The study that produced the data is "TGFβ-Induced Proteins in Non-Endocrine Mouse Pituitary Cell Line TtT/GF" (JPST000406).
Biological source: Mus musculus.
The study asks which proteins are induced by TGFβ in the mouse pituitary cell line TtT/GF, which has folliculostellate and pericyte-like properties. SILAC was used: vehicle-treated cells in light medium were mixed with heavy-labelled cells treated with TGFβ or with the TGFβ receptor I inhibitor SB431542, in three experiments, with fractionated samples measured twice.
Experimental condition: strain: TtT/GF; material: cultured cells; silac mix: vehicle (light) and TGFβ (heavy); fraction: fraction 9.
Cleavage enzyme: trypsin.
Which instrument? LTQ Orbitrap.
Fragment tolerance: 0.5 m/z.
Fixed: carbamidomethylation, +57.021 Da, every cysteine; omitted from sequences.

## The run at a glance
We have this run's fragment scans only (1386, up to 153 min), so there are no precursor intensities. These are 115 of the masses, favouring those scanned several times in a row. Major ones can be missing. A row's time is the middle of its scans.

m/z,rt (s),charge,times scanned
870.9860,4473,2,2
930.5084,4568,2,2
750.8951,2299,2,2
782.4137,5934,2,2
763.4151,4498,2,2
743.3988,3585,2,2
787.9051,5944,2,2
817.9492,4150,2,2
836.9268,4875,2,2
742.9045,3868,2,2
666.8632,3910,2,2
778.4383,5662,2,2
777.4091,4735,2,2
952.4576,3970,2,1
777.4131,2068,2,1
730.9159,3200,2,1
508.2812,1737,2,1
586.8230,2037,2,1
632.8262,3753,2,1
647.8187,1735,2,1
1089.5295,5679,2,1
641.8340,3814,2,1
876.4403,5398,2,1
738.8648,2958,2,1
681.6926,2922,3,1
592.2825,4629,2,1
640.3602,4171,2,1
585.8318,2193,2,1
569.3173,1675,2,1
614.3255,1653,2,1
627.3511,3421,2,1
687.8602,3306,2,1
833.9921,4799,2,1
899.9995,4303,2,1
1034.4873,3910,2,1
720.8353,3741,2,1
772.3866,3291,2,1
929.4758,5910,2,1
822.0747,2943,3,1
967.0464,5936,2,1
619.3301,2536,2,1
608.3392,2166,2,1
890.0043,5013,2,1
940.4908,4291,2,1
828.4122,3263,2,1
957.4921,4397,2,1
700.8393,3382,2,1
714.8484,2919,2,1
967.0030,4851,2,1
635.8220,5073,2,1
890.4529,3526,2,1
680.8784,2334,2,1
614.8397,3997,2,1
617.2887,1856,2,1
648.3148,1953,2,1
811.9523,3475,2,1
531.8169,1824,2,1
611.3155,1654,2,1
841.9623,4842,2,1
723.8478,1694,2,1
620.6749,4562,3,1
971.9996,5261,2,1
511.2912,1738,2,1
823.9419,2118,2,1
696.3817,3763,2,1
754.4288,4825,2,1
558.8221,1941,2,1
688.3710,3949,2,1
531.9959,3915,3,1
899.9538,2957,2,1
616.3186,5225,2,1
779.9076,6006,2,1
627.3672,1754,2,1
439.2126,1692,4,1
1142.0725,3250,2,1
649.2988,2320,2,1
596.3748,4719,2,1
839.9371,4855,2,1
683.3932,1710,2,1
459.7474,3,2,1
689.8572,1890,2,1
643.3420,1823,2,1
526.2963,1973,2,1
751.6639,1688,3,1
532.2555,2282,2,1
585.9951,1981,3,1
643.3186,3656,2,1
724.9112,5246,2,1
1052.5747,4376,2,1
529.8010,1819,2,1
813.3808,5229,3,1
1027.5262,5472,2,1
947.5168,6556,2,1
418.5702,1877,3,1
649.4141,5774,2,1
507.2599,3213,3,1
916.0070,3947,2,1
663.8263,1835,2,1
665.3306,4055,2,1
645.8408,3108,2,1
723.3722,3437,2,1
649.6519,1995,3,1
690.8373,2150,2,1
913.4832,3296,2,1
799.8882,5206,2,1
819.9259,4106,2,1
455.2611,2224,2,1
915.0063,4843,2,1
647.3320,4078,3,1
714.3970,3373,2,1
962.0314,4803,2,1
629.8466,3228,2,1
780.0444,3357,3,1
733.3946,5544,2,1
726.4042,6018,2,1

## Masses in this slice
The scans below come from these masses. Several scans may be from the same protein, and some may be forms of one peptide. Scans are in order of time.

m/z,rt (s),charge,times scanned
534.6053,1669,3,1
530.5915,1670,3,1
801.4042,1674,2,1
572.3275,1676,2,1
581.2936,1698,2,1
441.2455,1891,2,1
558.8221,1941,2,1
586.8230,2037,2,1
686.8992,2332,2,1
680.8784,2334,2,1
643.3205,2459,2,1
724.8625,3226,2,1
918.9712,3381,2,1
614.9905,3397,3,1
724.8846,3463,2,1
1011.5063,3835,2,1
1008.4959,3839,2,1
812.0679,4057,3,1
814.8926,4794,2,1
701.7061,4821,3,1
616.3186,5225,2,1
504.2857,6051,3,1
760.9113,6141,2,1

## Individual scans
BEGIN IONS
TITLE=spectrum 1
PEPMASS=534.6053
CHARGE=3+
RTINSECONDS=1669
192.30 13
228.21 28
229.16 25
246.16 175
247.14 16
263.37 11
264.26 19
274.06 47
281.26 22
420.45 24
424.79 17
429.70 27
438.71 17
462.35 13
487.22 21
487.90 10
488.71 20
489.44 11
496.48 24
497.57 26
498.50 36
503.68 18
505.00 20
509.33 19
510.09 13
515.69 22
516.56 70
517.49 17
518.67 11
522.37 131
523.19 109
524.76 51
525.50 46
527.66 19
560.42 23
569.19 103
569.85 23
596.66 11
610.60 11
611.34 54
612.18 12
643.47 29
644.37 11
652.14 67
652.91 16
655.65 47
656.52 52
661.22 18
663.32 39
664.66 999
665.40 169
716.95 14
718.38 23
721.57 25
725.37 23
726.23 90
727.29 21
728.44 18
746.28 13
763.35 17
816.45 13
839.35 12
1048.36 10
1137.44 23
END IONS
Peptide call: CIGK[Label:13C(6)]PGGSLDNSEQK[Label:13C(6)], 99%
Annotated peaks:
* 246.16 = a2
* 274.06 = b2
* 281.26 = y2
* 420.45 = y7^2+
* 429.70 = b9-H2O^2+
* 487.22 = b10-H2O^2+
* 496.48 = b10^2+
* 560.42 = y11-H2O^2+
* 569.19 = y11^2+
* 611.34 = y5
* 612.18 = y5 isotope
* 664.66 = y13^2+
* 721.57 = y14^2+
* 725.37 = b14^2+
* 726.23 = y6
* 727.29 = y6 isotope
* 1137.44 = y11

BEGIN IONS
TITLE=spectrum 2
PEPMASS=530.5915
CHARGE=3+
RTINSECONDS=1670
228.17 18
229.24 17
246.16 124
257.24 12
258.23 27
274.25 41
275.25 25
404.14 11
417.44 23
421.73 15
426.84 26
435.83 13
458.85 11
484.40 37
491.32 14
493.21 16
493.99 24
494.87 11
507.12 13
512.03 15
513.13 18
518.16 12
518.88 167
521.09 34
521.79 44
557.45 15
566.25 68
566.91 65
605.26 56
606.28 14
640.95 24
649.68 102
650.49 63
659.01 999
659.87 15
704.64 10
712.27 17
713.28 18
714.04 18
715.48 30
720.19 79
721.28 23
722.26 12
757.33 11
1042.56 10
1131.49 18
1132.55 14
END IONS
Relative to scan 1, this peptide measures about 12.04 Da lighter. The peaks in common include that scan's b2. Moved by the same mass, divided by the ion's charge: scan 1's y13^2+ to 659.01, y14^2+ to 715.48.
Peptide call: CIGKPGGSLDNSEQK, 99%
Annotated peaks:
* 246.16 = a2 or y4^2+
* 258.23 = y2-NH3
* 274.25 = b2
* 417.44 = y7^2+
* 426.84 = b9-H2O^2+
* 484.40 = b10-H2O^2+
* 566.25 = y11^2+
* 605.26 = y5
* 606.28 = y5 isotope
* 659.01 = y13^2+
* 715.48 = y14^2+
* 720.19 = y6
* 721.28 = y6 isotope

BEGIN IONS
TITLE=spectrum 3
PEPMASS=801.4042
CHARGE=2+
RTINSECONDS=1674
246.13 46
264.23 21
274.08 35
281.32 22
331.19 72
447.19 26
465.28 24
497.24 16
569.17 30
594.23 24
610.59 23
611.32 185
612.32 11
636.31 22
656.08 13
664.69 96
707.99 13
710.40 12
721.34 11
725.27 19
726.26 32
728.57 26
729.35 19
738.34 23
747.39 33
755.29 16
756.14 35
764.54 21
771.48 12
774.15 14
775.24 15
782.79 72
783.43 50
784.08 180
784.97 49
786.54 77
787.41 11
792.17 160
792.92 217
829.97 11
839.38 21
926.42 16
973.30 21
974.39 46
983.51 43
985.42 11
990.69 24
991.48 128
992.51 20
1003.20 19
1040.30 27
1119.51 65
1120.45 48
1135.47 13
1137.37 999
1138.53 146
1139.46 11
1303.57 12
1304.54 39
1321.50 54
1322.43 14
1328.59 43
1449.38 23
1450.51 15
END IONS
Same neutral mass as scan 1, at another charge and at about the same time. Shared peaks include scan 1's b2, y2, y5, y6, y11, y11^2+ and y13^2+.
Peptide call: CIGK[Label:13C(6)]PGGSLDNSEQK[Label:13C(6)], 99%
Annotated peaks:
* 246.13 = a2
* 264.23 = y2-NH3
* 274.08 = b2
* 281.32 = y2
* 331.19 = b3
* 447.19 = b4-H2O
* 465.28 = b4
* 497.24 = y4
* 569.17 = y11^2+
* 594.23 = y5-NH3
* 611.32 = y5
* 612.32 = y5 isotope
* 636.31 = y12^2+
* 664.69 = y13^2+
* 726.26 = y6
* 792.17 = precursor-H2O^2+
* 839.38 = y7
* 973.30 = b10-H2O
* 974.39 = b10-NH3
* 983.51 = y9
* 991.48 = b10
* 992.51 = b10 isotope
* 1040.30 = y10
* 1119.51 = y11-H2O
* 1137.37 = y11
* 1138.53 = y11 isotope
* 1304.54 = b13-NH3
* 1321.50 = b13
* 1322.43 = b13 isotope
* 1328.59 = y13

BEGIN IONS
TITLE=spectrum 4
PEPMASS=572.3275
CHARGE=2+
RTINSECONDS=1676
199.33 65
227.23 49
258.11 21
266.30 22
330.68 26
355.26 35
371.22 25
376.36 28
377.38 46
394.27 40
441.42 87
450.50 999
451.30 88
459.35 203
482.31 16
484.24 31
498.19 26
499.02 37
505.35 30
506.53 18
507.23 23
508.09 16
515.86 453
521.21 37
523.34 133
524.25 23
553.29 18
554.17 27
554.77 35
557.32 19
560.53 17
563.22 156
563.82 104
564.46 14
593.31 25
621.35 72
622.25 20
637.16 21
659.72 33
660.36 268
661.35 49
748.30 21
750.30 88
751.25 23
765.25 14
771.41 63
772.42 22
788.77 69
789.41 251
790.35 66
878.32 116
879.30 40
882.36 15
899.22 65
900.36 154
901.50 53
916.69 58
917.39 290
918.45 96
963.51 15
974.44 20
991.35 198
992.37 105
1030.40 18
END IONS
Peptide call: ILQEHEQIK[Label:13C(6)], 99%
Annotated peaks:
* 227.23 = b2
* 266.30 = y2
* 330.68 = y5^2+
* 355.26 = b3
* 394.27 = y3
* 450.50 = y7-H2O^2+
* 459.35 = y7^2+
* 484.24 = b4
* 505.35 = y4-H2O
* 515.86 = y8^2+
* 523.34 = y4
* 524.25 = y4 isotope
* 563.22 = precursor-H2O^2+
* 593.31 = a5
* 621.35 = b5
* 622.25 = b5 isotope
* 660.36 = y5
* 661.35 = y5 isotope
* 750.30 = b6
* 751.25 = b6 isotope
* 771.41 = y6-H2O
* 789.41 = y6
* 790.35 = y6 isotope
* 878.32 = b7
* 879.30 = b7 isotope
* 900.36 = y7-NH3
* 901.50 = y7-NH3 isotope
* 917.39 = y7
* 918.45 = y7 isotope
* 974.44 = b8-NH3
* 991.35 = b8
* 992.37 = b8 isotope

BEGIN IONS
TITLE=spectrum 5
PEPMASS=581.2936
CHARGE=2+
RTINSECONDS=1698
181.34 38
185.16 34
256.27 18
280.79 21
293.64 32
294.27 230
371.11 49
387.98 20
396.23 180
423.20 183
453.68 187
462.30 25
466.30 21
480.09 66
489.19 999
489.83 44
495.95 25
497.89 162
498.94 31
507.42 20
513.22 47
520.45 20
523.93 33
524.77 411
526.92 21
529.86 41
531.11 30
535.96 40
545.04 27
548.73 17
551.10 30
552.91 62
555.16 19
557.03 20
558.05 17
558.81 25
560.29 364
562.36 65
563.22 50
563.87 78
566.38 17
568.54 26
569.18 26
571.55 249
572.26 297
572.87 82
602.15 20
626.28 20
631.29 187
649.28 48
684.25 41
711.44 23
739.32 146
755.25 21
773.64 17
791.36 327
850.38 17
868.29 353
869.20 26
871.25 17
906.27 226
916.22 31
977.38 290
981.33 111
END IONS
Peptide call: LAADCAHELR[Label:13C(6)], 99%
Annotated peaks:
* 185.16 = b2
* 294.27 = y2
* 371.11 = b4
* 396.23 = y6^2+
* 423.20 = y3
* 453.68 = y7^2+
* 489.19 = y8^2+
* 513.22 = b5-H2O
* 524.77 = y9^2+
* 560.29 = y4
* 572.26 = precursor-H2O^2+
* 602.15 = b6
* 631.29 = y5
* 739.32 = b7
* 791.36 = y6
* 868.29 = b8
* 869.20 = b8 isotope
* 906.27 = y7
* 977.38 = y8
* 981.33 = b9

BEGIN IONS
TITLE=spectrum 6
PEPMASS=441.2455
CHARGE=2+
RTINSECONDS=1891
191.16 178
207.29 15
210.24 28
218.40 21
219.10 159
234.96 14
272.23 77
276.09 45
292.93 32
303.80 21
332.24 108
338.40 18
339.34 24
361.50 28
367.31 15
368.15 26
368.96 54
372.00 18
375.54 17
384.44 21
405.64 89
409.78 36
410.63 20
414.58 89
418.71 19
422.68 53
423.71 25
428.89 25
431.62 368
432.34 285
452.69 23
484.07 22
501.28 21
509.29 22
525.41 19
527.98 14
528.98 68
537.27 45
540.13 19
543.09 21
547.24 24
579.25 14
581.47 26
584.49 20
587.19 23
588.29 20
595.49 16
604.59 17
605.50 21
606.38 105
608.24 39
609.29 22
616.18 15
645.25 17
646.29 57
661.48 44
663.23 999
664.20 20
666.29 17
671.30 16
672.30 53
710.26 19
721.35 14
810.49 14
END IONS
Peptide call: AFGPGIEGK[Label:13C(6)], 99%
Annotated peaks:
* 191.16 = a2
* 210.24 = y2
* 219.10 = b2
* 276.09 = b3
* 332.24 = y7^2+
* 405.64 = y8^2+
* 432.34 = precursor-H2O^2+
* 509.29 = y5
* 606.38 = y6
* 646.29 = y7-NH3
* 663.23 = y7
* 664.20 = y7 isotope
* 672.30 = b7

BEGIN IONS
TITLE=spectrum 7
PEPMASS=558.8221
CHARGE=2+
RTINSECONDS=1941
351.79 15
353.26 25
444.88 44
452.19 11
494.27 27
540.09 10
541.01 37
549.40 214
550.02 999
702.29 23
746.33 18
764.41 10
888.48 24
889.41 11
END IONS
Peptide call: EVGEHLVSIK[Label:13C(6)], 99%
Annotated peaks:
* 353.26 = y3
* 444.88 = y8^2+
* 452.19 = y4
* 494.27 = y9^2+
* 550.02 = precursor-H2O^2+
* 702.29 = y6
* 746.33 = b7-H2O
* 764.41 = b7
* 888.48 = y8
* 889.41 = y8 isotope

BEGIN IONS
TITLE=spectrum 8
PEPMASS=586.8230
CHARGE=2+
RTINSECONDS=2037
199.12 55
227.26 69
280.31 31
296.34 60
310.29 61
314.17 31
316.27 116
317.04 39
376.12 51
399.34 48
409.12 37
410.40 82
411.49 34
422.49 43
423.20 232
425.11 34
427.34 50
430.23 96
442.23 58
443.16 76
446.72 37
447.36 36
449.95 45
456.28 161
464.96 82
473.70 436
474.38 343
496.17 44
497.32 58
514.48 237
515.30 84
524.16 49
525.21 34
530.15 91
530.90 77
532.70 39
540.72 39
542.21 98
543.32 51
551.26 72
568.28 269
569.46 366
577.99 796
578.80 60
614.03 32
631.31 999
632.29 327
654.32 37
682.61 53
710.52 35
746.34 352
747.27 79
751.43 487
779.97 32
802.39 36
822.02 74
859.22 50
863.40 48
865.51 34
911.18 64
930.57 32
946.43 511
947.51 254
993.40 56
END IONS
Peptide call: LLSLDPSHER[Label:13C(6)], 99%
Annotated peaks:
* 199.12 = a2
* 227.26 = b2
* 310.29 = y2
* 314.17 = b3
* 316.27 = y5^2+
* 399.34 = a4
* 409.12 = b4-H2O
* 427.34 = b4
* 430.23 = y3-NH3 or y7^2+
* 447.36 = y3
* 464.96 = y8-H2O^2+
* 473.70 = y8^2+
* 530.15 = y9^2+
* 542.21 = b5
* 577.99 = precursor-H2O^2+
* 631.31 = y5
* 632.29 = y5 isotope
* 746.34 = y6
* 747.27 = y6 isotope
* 863.40 = b8
* 946.43 = y8
* 947.51 = y8 isotope

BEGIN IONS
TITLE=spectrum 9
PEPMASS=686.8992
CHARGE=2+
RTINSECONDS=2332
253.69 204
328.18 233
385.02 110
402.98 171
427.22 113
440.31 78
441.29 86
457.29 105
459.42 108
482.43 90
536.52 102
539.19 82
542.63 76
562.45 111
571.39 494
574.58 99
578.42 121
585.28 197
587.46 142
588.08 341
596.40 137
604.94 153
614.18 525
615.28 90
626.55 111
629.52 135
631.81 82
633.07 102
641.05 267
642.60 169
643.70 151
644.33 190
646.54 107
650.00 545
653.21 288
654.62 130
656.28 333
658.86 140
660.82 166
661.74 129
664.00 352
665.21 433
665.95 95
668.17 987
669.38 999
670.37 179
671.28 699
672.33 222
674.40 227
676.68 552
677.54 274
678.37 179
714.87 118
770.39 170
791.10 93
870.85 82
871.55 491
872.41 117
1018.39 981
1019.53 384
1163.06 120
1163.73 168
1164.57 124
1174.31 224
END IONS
Peptide call: VVGVFTVPDK[Label:13C(6)]DGK[Label:13C(6)], 99%
Annotated peaks:
* 459.42 = y4
* 585.28 = b6-H2O
* 588.08 = y11^2+
* 653.21 = y6-H2O
* 671.28 = y6
* 672.33 = y6 isotope
* 770.39 = y7
* 871.55 = y8
* 872.41 = y8 isotope
* 1018.39 = y9
* 1019.53 = y9 isotope
* 1163.73 = b11
* 1164.57 = b11 isotope

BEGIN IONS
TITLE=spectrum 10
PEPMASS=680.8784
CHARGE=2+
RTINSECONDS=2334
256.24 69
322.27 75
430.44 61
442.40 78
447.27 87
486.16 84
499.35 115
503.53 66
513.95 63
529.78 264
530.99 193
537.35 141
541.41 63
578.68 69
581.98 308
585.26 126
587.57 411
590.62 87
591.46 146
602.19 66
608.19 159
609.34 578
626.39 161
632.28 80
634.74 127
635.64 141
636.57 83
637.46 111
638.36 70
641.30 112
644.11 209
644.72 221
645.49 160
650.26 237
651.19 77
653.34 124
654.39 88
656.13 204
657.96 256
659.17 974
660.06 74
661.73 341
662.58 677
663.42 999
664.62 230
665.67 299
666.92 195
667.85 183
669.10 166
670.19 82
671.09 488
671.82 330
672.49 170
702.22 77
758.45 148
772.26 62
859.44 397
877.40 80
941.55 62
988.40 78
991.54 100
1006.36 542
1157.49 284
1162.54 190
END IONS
Against scan 9, this peptide measures about 12.04 Da lighter. Moved by the same mass: that scan's y4 to 447.27, y6 to 659.17, y7 to 758.45, y8 to 859.44, y9 to 1006.36.
Peptide call: VVGVFTVPDKDGK, 99%
Annotated peaks:
* 256.24 = b3
* 430.44 = y8^2+
* 447.27 = y4
* 503.53 = y9^2+
* 581.98 = y11^2+
* 585.26 = b6-H2O
* 641.30 = y6-H2O
* 659.17 = y6
* 660.06 = y6 isotope
* 671.82 = precursor-H2O^2+
* 702.22 = b7
* 758.45 = y7
* 859.44 = y8
* 988.40 = y9-H2O
* 1006.36 = y9
* 1157.49 = b11
* 1162.54 = y11

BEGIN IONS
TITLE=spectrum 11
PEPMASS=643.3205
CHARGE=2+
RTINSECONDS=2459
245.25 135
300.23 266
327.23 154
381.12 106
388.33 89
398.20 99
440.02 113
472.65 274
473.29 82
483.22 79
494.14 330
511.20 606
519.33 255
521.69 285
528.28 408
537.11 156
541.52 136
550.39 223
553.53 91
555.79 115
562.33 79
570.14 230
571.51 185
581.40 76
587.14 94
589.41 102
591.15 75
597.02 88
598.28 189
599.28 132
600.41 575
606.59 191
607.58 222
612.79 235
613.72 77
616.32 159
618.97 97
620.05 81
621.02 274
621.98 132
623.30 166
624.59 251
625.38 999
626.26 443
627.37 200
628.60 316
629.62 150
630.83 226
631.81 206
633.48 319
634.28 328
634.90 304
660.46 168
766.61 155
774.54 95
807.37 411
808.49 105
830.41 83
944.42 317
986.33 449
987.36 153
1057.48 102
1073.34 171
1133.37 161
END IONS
Peptide call: LVEHFCAEFK[Label:13C(6)], 99%
Annotated peaks:
* 300.23 = y2
* 483.22 = y4-NH3
* 598.28 = a5
* 634.28 = precursor-H2O^2+
* 807.37 = y6
* 808.49 = y6 isotope
* 944.42 = y7
* 986.33 = b8
* 987.36 = b8 isotope
* 1073.34 = y8
* 1133.37 = b9

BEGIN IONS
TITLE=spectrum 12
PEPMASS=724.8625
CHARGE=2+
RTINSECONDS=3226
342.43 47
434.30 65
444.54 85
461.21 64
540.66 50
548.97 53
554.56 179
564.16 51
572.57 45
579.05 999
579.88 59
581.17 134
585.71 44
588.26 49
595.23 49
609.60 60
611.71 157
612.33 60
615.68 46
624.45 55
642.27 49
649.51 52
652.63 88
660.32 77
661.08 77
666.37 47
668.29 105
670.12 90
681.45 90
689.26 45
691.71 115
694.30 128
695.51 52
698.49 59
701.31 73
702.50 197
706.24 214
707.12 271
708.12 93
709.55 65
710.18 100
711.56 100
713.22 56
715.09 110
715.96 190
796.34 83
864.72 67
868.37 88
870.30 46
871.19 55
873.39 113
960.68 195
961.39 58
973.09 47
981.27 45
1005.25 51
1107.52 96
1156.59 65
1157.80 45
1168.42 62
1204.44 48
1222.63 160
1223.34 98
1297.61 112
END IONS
Peptide call: LLDFSYEHYQK[Label:13C(6)], 99%
Annotated peaks:
* 461.21 = a4
* 554.56 = y8^2+
* 564.16 = y4-NH3
* 581.17 = y4
* 611.71 = y9^2+
* 668.29 = y10^2+
* 710.18 = y5
* 715.96 = precursor-H2O^2+
* 868.37 = b7
* 873.39 = y6
* 1005.25 = b8
* 1107.52 = y8
* 1168.42 = b9
* 1204.44 = y9-H2O
* 1222.63 = y9

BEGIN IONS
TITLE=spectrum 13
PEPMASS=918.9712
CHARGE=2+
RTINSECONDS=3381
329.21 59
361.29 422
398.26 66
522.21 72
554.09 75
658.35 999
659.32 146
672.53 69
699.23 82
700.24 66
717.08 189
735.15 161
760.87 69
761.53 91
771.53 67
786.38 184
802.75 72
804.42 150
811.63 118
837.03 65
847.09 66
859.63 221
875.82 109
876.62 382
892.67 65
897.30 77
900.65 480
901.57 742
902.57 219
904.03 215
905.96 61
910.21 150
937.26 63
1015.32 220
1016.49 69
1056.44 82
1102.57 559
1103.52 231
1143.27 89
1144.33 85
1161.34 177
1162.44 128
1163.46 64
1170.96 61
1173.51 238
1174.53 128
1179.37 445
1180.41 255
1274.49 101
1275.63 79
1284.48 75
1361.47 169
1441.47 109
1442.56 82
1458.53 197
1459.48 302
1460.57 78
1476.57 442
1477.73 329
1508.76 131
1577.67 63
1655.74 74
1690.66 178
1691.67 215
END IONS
Peptide call: SQIFSTASDNQPTVTIK, 99%
Annotated peaks:
* 329.21 = b3
* 361.29 = y3
* 658.35 = y6
* 659.32 = y6 isotope
* 717.08 = b7-H2O
* 735.15 = b7
* 786.38 = y7
* 804.42 = b8-H2O
* 811.63 = y15^2+
* 875.82 = y16^2+
* 900.65 = y8
* 910.21 = precursor-H2O^2+
* 937.26 = b9
* 1015.32 = y9
* 1016.49 = y9 isotope
* 1102.57 = y10
* 1103.52 = y10 isotope
* 1161.34 = b11-H2O
* 1173.51 = y11
* 1174.53 = y11 isotope
* 1179.37 = b11
* 1180.41 = b11 isotope
* 1274.49 = y12
* 1275.63 = y12 isotope
* 1361.47 = y13
* 1458.53 = b14-H2O
* 1459.48 = b14-NH3
* 1460.57 = b14-NH3 isotope
* 1476.57 = b14
* 1477.73 = b14 isotope
* 1508.76 = y14
* 1577.67 = b15
* 1690.66 = b16
* 1691.67 = b16 isotope

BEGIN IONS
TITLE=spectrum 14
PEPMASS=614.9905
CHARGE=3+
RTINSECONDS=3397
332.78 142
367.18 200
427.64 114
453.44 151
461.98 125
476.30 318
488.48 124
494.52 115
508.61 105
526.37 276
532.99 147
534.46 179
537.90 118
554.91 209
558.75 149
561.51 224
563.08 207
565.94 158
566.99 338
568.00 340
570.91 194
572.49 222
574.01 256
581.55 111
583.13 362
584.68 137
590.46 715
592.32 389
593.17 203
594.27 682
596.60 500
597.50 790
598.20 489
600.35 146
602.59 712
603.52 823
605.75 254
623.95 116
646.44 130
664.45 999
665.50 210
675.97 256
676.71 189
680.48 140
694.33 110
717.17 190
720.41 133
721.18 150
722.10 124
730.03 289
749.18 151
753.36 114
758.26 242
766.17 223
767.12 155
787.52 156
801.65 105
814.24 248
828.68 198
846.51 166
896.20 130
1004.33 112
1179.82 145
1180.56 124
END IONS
Peptide call: SQIFSTASDNQPTVTIK[Label:13C(6)], 99%
Annotated peaks:
* 332.78 = y6^2+ or b6^2+
* 367.18 = y3
* 476.30 = b4
* 526.37 = b10^2+
* 554.91 = y10^2+
* 590.46 = y11^2+ or b11^2+
* 646.44 = y6-H2O or b6-H2O
* 664.45 = y6 or b6
* 680.48 = b13-H2O^2+
* 730.03 = b14-H2O^2+
* 758.26 = y14^2+

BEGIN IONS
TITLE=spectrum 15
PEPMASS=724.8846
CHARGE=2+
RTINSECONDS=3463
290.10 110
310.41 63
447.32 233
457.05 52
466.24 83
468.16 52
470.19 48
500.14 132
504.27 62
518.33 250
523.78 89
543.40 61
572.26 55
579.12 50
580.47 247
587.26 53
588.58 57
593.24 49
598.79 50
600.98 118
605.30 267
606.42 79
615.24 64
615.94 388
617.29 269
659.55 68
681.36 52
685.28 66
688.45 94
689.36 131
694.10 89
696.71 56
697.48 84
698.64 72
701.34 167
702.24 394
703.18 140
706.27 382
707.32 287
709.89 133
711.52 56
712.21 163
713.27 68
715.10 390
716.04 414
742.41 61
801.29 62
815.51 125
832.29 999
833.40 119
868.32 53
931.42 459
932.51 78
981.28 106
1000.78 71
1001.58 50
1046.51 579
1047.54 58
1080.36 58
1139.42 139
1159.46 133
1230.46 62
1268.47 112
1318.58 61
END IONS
Peptide call: AFALDVINSAHER[Label:13C(6)], 99%
Annotated peaks:
* 290.10 = b3
* 447.32 = y3
* 466.24 = y8^2+
* 500.14 = b5-H2O or y4-H2O
* 518.33 = y4 or b5
* 523.78 = y9^2+
* 580.47 = y10^2+
* 587.26 = y5-H2O
* 605.30 = y5
* 606.42 = y5 isotope
* 615.94 = y11^2+
* 617.29 = b6
* 689.36 = y12^2+
* 701.34 = y6-H2O
* 716.04 = precursor-H2O^2+
* 815.51 = y7-NH3
* 832.29 = y7
* 833.40 = y7 isotope
* 931.42 = y8 or b9
* 1046.51 = y9
* 1047.54 = y9 isotope
* 1139.42 = b11
* 1159.46 = y10
* 1230.46 = y11
* 1268.47 = b12

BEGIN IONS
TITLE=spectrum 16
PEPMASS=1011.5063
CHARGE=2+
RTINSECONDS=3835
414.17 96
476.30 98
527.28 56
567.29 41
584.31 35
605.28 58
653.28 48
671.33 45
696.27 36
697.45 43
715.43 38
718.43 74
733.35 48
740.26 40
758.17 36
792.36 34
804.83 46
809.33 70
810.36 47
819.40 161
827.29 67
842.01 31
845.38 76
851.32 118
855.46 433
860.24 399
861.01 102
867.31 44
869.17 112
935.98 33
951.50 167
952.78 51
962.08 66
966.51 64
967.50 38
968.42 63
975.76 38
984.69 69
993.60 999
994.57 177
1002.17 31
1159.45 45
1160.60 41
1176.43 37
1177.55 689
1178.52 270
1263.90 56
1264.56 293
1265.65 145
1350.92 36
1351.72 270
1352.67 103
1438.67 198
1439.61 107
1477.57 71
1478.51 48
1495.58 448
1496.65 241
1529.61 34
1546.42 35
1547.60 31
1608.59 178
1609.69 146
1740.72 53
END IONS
Peptide call: VWQLGSSSPNFTLEGHEK[Label:13C(6)], 99%
Annotated peaks:
* 414.17 = b3
* 476.30 = y4
* 527.28 = b4
* 567.29 = b5-NH3
* 584.31 = b5
* 605.28 = y5
* 653.28 = b6-H2O
* 671.33 = b6
* 718.43 = y6
* 740.26 = b7-H2O
* 804.83 = y15^2+
* 819.40 = y7
* 827.29 = b8-H2O
* 845.38 = b8
* 869.17 = y16^2+
* 962.08 = y17^2+
* 966.51 = y8
* 967.50 = y8 isotope
* 1159.45 = y10-H2O
* 1177.55 = y10
* 1178.52 = y10 isotope
* 1264.56 = y11
* 1265.65 = y11 isotope
* 1351.72 = y12
* 1352.67 = y12 isotope
* 1438.67 = y13
* 1439.61 = y13 isotope
* 1477.57 = y14-H2O
* 1478.51 = y14-H2O isotope
* 1495.58 = y14
* 1496.65 = y14 isotope
* 1529.61 = b14-NH3
* 1608.59 = y15
* 1609.69 = y15 isotope
* 1740.72 = b16

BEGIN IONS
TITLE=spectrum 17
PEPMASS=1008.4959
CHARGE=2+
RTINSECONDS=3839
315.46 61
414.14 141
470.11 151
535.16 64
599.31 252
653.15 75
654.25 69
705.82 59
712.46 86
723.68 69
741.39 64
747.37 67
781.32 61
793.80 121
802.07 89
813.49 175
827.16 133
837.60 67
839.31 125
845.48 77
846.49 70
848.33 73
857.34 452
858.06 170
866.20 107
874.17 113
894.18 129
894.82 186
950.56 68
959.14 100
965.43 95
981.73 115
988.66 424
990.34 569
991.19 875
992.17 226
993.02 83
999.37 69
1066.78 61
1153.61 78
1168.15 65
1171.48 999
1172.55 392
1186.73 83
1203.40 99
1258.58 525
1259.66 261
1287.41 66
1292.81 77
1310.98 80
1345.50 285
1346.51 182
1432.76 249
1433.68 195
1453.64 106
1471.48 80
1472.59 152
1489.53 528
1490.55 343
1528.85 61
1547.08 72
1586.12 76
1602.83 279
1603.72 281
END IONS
Against scan 16, the neutral mass is about 6.02 Da lighter. Shared peaks include that scan's b3 and b8. Moved by the same mass: that scan's y4 to 470.11, y5 to 599.31, y6 to 712.46, y7 to 813.49, y10 to 1171.48.
Peptide call: VWQLGSSSPNFTLEGHEK, 99%
Annotated peaks:
* 414.14 = b3
* 470.11 = y4
* 599.31 = y5
* 653.15 = b6-H2O
* 712.46 = y6
* 741.39 = b7-NH3
* 802.07 = y15^2+
* 813.49 = y7
* 827.16 = b8-H2O
* 845.48 = b8
* 866.20 = y16^2+
* 959.14 = y17^2+
* 999.37 = precursor-H2O^2+
* 1153.61 = y10-H2O
* 1171.48 = y10
* 1172.55 = y10 isotope
* 1203.40 = b11
* 1258.58 = y11
* 1259.66 = y11 isotope
* 1287.41 = b12-NH3
* 1345.50 = y12
* 1346.51 = y12 isotope
* 1432.76 = y13
* 1433.68 = y13 isotope
* 1472.59 = y14-NH3
* 1489.53 = y14
* 1490.55 = y14 isotope
* 1528.85 = b14-H2O
* 1602.83 = y15

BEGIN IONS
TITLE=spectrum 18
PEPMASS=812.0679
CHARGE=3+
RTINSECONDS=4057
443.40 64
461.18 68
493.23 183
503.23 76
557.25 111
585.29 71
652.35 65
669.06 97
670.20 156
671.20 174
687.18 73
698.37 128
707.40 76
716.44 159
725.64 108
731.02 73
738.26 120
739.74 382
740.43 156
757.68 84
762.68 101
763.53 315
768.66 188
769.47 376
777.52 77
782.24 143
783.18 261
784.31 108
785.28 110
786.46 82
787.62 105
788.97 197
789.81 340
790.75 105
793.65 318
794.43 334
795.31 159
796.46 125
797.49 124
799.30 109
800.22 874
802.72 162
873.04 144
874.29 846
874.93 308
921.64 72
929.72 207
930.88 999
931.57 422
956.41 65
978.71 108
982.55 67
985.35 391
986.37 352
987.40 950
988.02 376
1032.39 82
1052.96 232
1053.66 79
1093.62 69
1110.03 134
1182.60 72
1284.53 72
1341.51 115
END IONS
Peptide call: AGSNMLLIGVHGPTTPCEEVSMK[Label:13C(6)], 99%
Annotated peaks:
* 461.18 = b5
* 493.23 = y8^2+
* 557.25 = b6-NH3
* 671.20 = y12^2+
* 687.18 = b7
* 716.44 = b15-H2O^2+
* 725.64 = b15^2+
* 731.02 = y13-H2O^2+
* 739.74 = y13^2+
* 769.47 = y21^3+
* 789.81 = y14^2+
* 800.22 = b8
* 874.29 = y16^2+
* 930.88 = y17^2+
* 956.41 = b10
* 978.71 = y18-H2O^2+
* 985.35 = y8
* 987.40 = y18^2+
* 1032.39 = b20^2+
* 1052.96 = y19^2+
* 1093.62 = b11
* 1110.03 = y20^2+
* 1284.53 = y11
* 1341.51 = y12

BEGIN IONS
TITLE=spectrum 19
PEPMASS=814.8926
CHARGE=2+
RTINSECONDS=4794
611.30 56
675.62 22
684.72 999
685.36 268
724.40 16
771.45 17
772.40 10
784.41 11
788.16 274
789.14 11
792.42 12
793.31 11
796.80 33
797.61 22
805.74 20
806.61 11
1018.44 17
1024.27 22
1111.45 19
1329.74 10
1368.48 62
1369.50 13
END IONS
Peptide call: FIPCSPFSDYVYK[Label:13C(6)], 65% or another sequence or form, 35%
Annotated peaks:
* 675.62 = y11-H2O^2+
* 684.72 = y11^2+
* 1024.27 = y8
* 1368.48 = y11
* 1369.50 = y11 isotope

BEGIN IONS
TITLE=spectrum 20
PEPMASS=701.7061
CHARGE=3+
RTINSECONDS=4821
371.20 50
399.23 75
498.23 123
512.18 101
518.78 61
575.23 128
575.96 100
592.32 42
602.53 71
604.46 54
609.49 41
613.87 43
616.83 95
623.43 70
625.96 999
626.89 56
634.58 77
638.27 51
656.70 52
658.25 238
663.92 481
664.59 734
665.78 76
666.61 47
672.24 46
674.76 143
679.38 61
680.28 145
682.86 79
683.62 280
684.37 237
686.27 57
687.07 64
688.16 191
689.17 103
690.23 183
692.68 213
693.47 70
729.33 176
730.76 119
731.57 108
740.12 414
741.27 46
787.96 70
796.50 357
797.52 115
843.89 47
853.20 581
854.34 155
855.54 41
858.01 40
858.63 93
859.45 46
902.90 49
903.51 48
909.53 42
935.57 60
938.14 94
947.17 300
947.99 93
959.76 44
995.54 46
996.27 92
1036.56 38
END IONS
Peptide call: IPGMLIIDTPGHESFSNLR[Label:13C(6)], 99%
Annotated peaks:
* 399.23 = b4
* 498.23 = y8^2+
* 512.18 = b5
* 575.23 = y10^2+
* 616.83 = y11-H2O^2+
* 623.43 = b12^2+
* 625.96 = y11^2+
* 663.92 = y18^3+
* 683.62 = y12^2+
* 688.16 = b13^2+
* 729.33 = y6
* 740.12 = y13^2+
* 796.50 = y14^2+
* 853.20 = y15^2+
* 938.14 = y17-H2O^2+
* 947.17 = y17^2+

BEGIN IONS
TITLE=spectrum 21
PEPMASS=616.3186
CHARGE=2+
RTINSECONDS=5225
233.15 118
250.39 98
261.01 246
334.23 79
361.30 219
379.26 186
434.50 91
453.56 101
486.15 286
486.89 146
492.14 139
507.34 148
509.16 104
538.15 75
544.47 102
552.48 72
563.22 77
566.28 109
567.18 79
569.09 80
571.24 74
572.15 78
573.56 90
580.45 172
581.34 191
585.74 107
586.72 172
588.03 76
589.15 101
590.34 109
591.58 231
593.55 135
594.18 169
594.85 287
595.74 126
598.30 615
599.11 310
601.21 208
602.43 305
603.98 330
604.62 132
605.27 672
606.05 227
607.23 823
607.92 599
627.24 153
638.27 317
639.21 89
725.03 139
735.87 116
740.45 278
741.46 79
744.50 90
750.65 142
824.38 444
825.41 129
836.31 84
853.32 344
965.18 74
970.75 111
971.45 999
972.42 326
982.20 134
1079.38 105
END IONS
Peptide call: LFFWMQEPK[Label:13C(6)], 99%
Annotated peaks:
* 233.15 = a2 or y2-NH3
* 261.01 = b2
* 379.26 = y3
* 486.15 = y7^2+
* 507.34 = y4
* 566.28 = a4
* 594.18 = b4
* 607.23 = precursor-H2O^2+
* 638.27 = y5
* 639.21 = y5 isotope
* 824.38 = y6
* 825.41 = y6 isotope
* 836.31 = b6-NH3
* 853.32 = b6
* 971.45 = y7
* 972.42 = y7 isotope
* 1079.38 = b8

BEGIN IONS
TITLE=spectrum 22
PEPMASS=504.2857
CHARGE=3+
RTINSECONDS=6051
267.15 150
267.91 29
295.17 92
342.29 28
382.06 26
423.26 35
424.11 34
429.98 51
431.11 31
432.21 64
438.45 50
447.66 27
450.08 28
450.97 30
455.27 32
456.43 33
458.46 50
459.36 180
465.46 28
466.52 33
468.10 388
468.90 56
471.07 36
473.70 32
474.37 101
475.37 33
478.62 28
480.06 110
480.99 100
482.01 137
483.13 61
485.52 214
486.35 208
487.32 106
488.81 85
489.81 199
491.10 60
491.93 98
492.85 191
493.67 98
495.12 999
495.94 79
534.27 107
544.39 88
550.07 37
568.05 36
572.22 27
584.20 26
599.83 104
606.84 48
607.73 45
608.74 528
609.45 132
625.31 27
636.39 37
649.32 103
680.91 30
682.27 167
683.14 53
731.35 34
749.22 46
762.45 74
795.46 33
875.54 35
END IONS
Peptide call: FFEVILIDPFHK[Label:13C(6)], 99%
Annotated peaks:
* 267.15 = a2
* 295.17 = b2
* 495.12 = y8^2+
* 534.27 = y4
* 544.39 = y9^2+
* 599.83 = y10-H2O^2+
* 608.74 = y10^2+
* 636.39 = b5
* 649.32 = y5
* 682.27 = y11^2+
* 762.45 = y6
* 875.54 = y7

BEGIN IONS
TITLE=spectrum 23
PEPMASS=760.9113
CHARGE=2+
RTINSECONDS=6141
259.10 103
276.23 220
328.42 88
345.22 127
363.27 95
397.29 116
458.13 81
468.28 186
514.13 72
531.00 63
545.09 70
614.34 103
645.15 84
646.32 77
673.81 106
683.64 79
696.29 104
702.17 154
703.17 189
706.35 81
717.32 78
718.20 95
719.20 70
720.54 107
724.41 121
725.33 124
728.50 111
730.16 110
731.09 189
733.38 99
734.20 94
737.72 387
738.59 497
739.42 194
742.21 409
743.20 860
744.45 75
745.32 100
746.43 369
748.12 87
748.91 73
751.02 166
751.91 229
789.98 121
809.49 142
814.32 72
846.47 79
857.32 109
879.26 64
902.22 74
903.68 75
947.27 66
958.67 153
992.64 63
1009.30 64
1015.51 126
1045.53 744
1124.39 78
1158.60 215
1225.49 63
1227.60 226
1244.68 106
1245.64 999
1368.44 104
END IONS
Peptide call: FQSISTEFLALMK[Label:13C(6)], 99%
Annotated peaks:
* 259.10 = b2-NH3
* 276.23 = b2
* 345.22 = b3-H2O
* 363.27 = b3
* 397.29 = y3
* 458.13 = b4-H2O
* 468.28 = y4
* 614.34 = y11-H2O^2+
* 728.50 = y6
* 751.91 = precursor-H2O^2+
* 958.67 = y8
* 1045.53 = y9
* 1158.60 = y10
* 1245.64 = y11

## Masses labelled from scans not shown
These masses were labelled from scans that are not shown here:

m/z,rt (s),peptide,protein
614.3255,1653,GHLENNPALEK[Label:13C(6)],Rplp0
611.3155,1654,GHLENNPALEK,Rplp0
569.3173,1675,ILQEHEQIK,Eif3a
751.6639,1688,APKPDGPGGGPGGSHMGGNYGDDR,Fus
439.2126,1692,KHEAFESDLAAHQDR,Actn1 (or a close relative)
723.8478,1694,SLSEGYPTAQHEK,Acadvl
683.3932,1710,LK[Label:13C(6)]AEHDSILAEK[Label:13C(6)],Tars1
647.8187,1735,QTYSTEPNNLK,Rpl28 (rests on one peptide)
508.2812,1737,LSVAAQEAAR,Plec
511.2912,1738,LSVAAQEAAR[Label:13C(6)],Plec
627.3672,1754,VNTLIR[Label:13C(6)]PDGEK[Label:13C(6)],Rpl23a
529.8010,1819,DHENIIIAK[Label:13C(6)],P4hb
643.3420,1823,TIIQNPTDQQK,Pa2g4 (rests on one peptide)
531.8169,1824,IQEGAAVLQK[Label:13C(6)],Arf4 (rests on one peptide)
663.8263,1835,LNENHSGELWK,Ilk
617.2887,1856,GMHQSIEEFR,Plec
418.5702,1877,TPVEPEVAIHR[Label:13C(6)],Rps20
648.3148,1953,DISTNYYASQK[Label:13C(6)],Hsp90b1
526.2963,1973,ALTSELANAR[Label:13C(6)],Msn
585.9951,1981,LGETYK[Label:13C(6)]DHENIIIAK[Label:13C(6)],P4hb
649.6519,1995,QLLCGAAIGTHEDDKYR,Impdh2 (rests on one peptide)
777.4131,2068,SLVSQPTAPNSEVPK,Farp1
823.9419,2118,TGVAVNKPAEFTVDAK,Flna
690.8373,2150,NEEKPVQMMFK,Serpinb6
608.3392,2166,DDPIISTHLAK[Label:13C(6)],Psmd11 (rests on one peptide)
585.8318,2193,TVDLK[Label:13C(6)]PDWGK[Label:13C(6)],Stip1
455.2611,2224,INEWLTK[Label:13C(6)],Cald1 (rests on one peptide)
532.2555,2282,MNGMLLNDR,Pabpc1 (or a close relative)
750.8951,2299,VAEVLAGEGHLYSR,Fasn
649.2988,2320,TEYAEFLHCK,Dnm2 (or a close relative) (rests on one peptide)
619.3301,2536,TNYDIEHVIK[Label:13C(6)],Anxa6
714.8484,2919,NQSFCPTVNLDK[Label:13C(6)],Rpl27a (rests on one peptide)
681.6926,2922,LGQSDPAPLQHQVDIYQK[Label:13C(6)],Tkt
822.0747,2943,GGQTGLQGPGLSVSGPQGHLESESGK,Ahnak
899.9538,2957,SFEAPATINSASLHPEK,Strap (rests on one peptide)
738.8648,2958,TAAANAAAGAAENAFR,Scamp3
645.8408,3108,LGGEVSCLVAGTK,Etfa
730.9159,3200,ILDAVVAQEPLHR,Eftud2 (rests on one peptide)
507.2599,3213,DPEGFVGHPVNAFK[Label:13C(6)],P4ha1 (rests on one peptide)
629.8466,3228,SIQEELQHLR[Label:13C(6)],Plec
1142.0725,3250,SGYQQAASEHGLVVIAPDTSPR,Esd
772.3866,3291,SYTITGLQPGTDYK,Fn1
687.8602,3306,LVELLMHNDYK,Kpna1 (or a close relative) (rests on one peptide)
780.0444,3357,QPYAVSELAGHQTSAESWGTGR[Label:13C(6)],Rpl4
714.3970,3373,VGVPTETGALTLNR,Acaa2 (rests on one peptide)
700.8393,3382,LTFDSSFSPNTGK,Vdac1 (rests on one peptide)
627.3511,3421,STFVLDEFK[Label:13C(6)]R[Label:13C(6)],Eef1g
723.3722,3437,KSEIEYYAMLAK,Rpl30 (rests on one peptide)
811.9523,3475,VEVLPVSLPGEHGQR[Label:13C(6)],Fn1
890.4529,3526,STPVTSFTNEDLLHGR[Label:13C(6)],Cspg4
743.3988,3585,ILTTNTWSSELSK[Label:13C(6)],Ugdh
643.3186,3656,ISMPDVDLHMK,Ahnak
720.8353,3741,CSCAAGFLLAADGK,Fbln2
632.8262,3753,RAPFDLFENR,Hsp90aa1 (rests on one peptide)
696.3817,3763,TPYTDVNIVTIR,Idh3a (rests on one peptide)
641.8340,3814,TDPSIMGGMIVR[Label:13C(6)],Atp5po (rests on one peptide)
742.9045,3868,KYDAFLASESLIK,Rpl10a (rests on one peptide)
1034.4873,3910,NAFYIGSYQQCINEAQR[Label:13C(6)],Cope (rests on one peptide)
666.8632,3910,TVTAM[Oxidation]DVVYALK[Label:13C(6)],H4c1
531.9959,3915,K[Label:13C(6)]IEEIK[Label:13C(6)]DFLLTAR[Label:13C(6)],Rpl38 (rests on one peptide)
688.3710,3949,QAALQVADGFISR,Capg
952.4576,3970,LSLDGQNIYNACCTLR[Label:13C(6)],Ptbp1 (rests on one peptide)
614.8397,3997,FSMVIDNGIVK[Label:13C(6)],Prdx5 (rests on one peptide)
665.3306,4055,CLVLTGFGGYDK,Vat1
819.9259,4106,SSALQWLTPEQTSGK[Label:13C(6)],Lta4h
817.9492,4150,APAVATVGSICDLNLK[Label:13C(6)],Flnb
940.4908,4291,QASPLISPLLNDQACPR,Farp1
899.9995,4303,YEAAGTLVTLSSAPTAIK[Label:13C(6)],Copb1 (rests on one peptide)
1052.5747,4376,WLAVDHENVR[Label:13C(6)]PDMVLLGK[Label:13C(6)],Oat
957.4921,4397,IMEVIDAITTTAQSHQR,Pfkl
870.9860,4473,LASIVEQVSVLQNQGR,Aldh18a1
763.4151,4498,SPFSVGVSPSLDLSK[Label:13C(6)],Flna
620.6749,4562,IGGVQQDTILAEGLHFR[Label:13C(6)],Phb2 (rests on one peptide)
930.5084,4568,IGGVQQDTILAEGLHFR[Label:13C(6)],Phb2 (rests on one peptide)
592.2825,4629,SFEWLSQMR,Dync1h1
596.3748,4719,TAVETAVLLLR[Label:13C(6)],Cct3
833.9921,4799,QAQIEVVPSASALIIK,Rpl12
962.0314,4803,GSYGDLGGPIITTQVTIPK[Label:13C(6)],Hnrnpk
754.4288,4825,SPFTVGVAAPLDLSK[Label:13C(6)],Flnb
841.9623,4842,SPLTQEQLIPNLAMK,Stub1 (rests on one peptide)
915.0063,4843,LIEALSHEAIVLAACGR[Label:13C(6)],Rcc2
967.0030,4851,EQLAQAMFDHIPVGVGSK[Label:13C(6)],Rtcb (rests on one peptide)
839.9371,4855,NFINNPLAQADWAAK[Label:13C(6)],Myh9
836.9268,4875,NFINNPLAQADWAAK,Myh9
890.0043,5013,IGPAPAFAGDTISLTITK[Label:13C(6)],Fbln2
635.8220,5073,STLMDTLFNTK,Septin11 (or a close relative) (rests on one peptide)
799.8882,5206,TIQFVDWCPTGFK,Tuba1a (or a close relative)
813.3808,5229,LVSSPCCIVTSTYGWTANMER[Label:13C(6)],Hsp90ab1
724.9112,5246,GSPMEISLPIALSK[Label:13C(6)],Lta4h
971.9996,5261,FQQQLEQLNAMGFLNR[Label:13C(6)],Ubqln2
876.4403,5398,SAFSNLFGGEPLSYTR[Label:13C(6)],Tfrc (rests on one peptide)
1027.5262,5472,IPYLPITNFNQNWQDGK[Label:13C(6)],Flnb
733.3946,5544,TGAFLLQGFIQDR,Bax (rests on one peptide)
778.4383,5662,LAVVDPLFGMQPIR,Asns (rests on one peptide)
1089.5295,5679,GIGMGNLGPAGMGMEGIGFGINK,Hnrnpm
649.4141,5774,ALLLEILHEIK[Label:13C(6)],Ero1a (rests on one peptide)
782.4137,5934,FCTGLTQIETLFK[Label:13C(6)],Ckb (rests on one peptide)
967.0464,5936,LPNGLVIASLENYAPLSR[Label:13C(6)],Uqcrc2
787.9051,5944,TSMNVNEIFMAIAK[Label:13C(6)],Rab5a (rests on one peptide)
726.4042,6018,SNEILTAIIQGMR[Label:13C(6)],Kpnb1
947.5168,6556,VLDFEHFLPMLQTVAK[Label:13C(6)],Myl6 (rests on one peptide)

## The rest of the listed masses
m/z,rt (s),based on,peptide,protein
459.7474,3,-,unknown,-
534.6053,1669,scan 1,CIGK[Label:13C(6)]PGGSLDNSEQK[Label:13C(6)],Timm13
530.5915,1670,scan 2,CIGKPGGSLDNSEQK,Timm13
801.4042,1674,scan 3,CIGK[Label:13C(6)]PGGSLDNSEQK[Label:13C(6)],Timm13
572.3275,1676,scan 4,ILQEHEQIK[Label:13C(6)],Eif3a
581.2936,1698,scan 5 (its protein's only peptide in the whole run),LAADCAHELR[Label:13C(6)],Dhrs1 (rests on one peptide)
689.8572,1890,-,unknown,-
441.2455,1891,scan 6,AFGPGIEGK[Label:13C(6)],Flnb
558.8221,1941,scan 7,EVGEHLVSIK[Label:13C(6)],Flnb
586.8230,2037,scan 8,LLSLDPSHER[Label:13C(6)],P4ha2
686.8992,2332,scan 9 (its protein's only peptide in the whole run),VVGVFTVPDK[Label:13C(6)]DGK[Label:13C(6)],Aldh1l2 (rests on one peptide)
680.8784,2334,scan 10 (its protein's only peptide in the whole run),VVGVFTVPDKDGK,Aldh1l2 (rests on one peptide)
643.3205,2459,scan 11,LVEHFCAEFK[Label:13C(6)],Hsph1
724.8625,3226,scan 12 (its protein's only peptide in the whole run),LLDFSYEHYQK[Label:13C(6)],Ncln (rests on one peptide)
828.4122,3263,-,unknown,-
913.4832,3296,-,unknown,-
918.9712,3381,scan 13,SQIFSTASDNQPTVTIK,Hspa5
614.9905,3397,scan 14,SQIFSTASDNQPTVTIK[Label:13C(6)],Hspa5
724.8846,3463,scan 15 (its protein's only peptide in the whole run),AFALDVINSAHER[Label:13C(6)],Ppa2 (rests on one peptide)
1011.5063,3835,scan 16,VWQLGSSSPNFTLEGHEK[Label:13C(6)],Copb2
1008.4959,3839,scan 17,VWQLGSSSPNFTLEGHEK,Copb2
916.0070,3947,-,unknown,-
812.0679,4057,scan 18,AGSNMLLIGVHGPTTPCEEVSMK[Label:13C(6)],Flnb
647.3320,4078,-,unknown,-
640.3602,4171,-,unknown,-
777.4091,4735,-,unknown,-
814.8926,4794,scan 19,FIPCSPFSDYVYK[Label:13C(6)] (uncertain),"Dpysl3, if the peptide is right"
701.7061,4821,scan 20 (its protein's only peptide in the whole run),IPGMLIIDTPGHESFSNLR[Label:13C(6)],Eif5b (rests on one peptide)
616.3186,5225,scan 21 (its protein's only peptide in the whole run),LFFWMQEPK[Label:13C(6)],Adrm1 (rests on one peptide)
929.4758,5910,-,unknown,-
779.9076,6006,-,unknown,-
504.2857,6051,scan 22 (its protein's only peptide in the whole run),FFEVILIDPFHK[Label:13C(6)],Rpl15 (rests on one peptide)
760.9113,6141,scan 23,FQSISTEFLALMK[Label:13C(6)],Dync1h1

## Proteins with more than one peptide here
- Scans 6, 7 and 18: 3 peptides of Filamin-B (Flnb, Q80X90). These scans cover residues 1233-1241, 1970-1979 and 2540-2562 of its 2602 residues.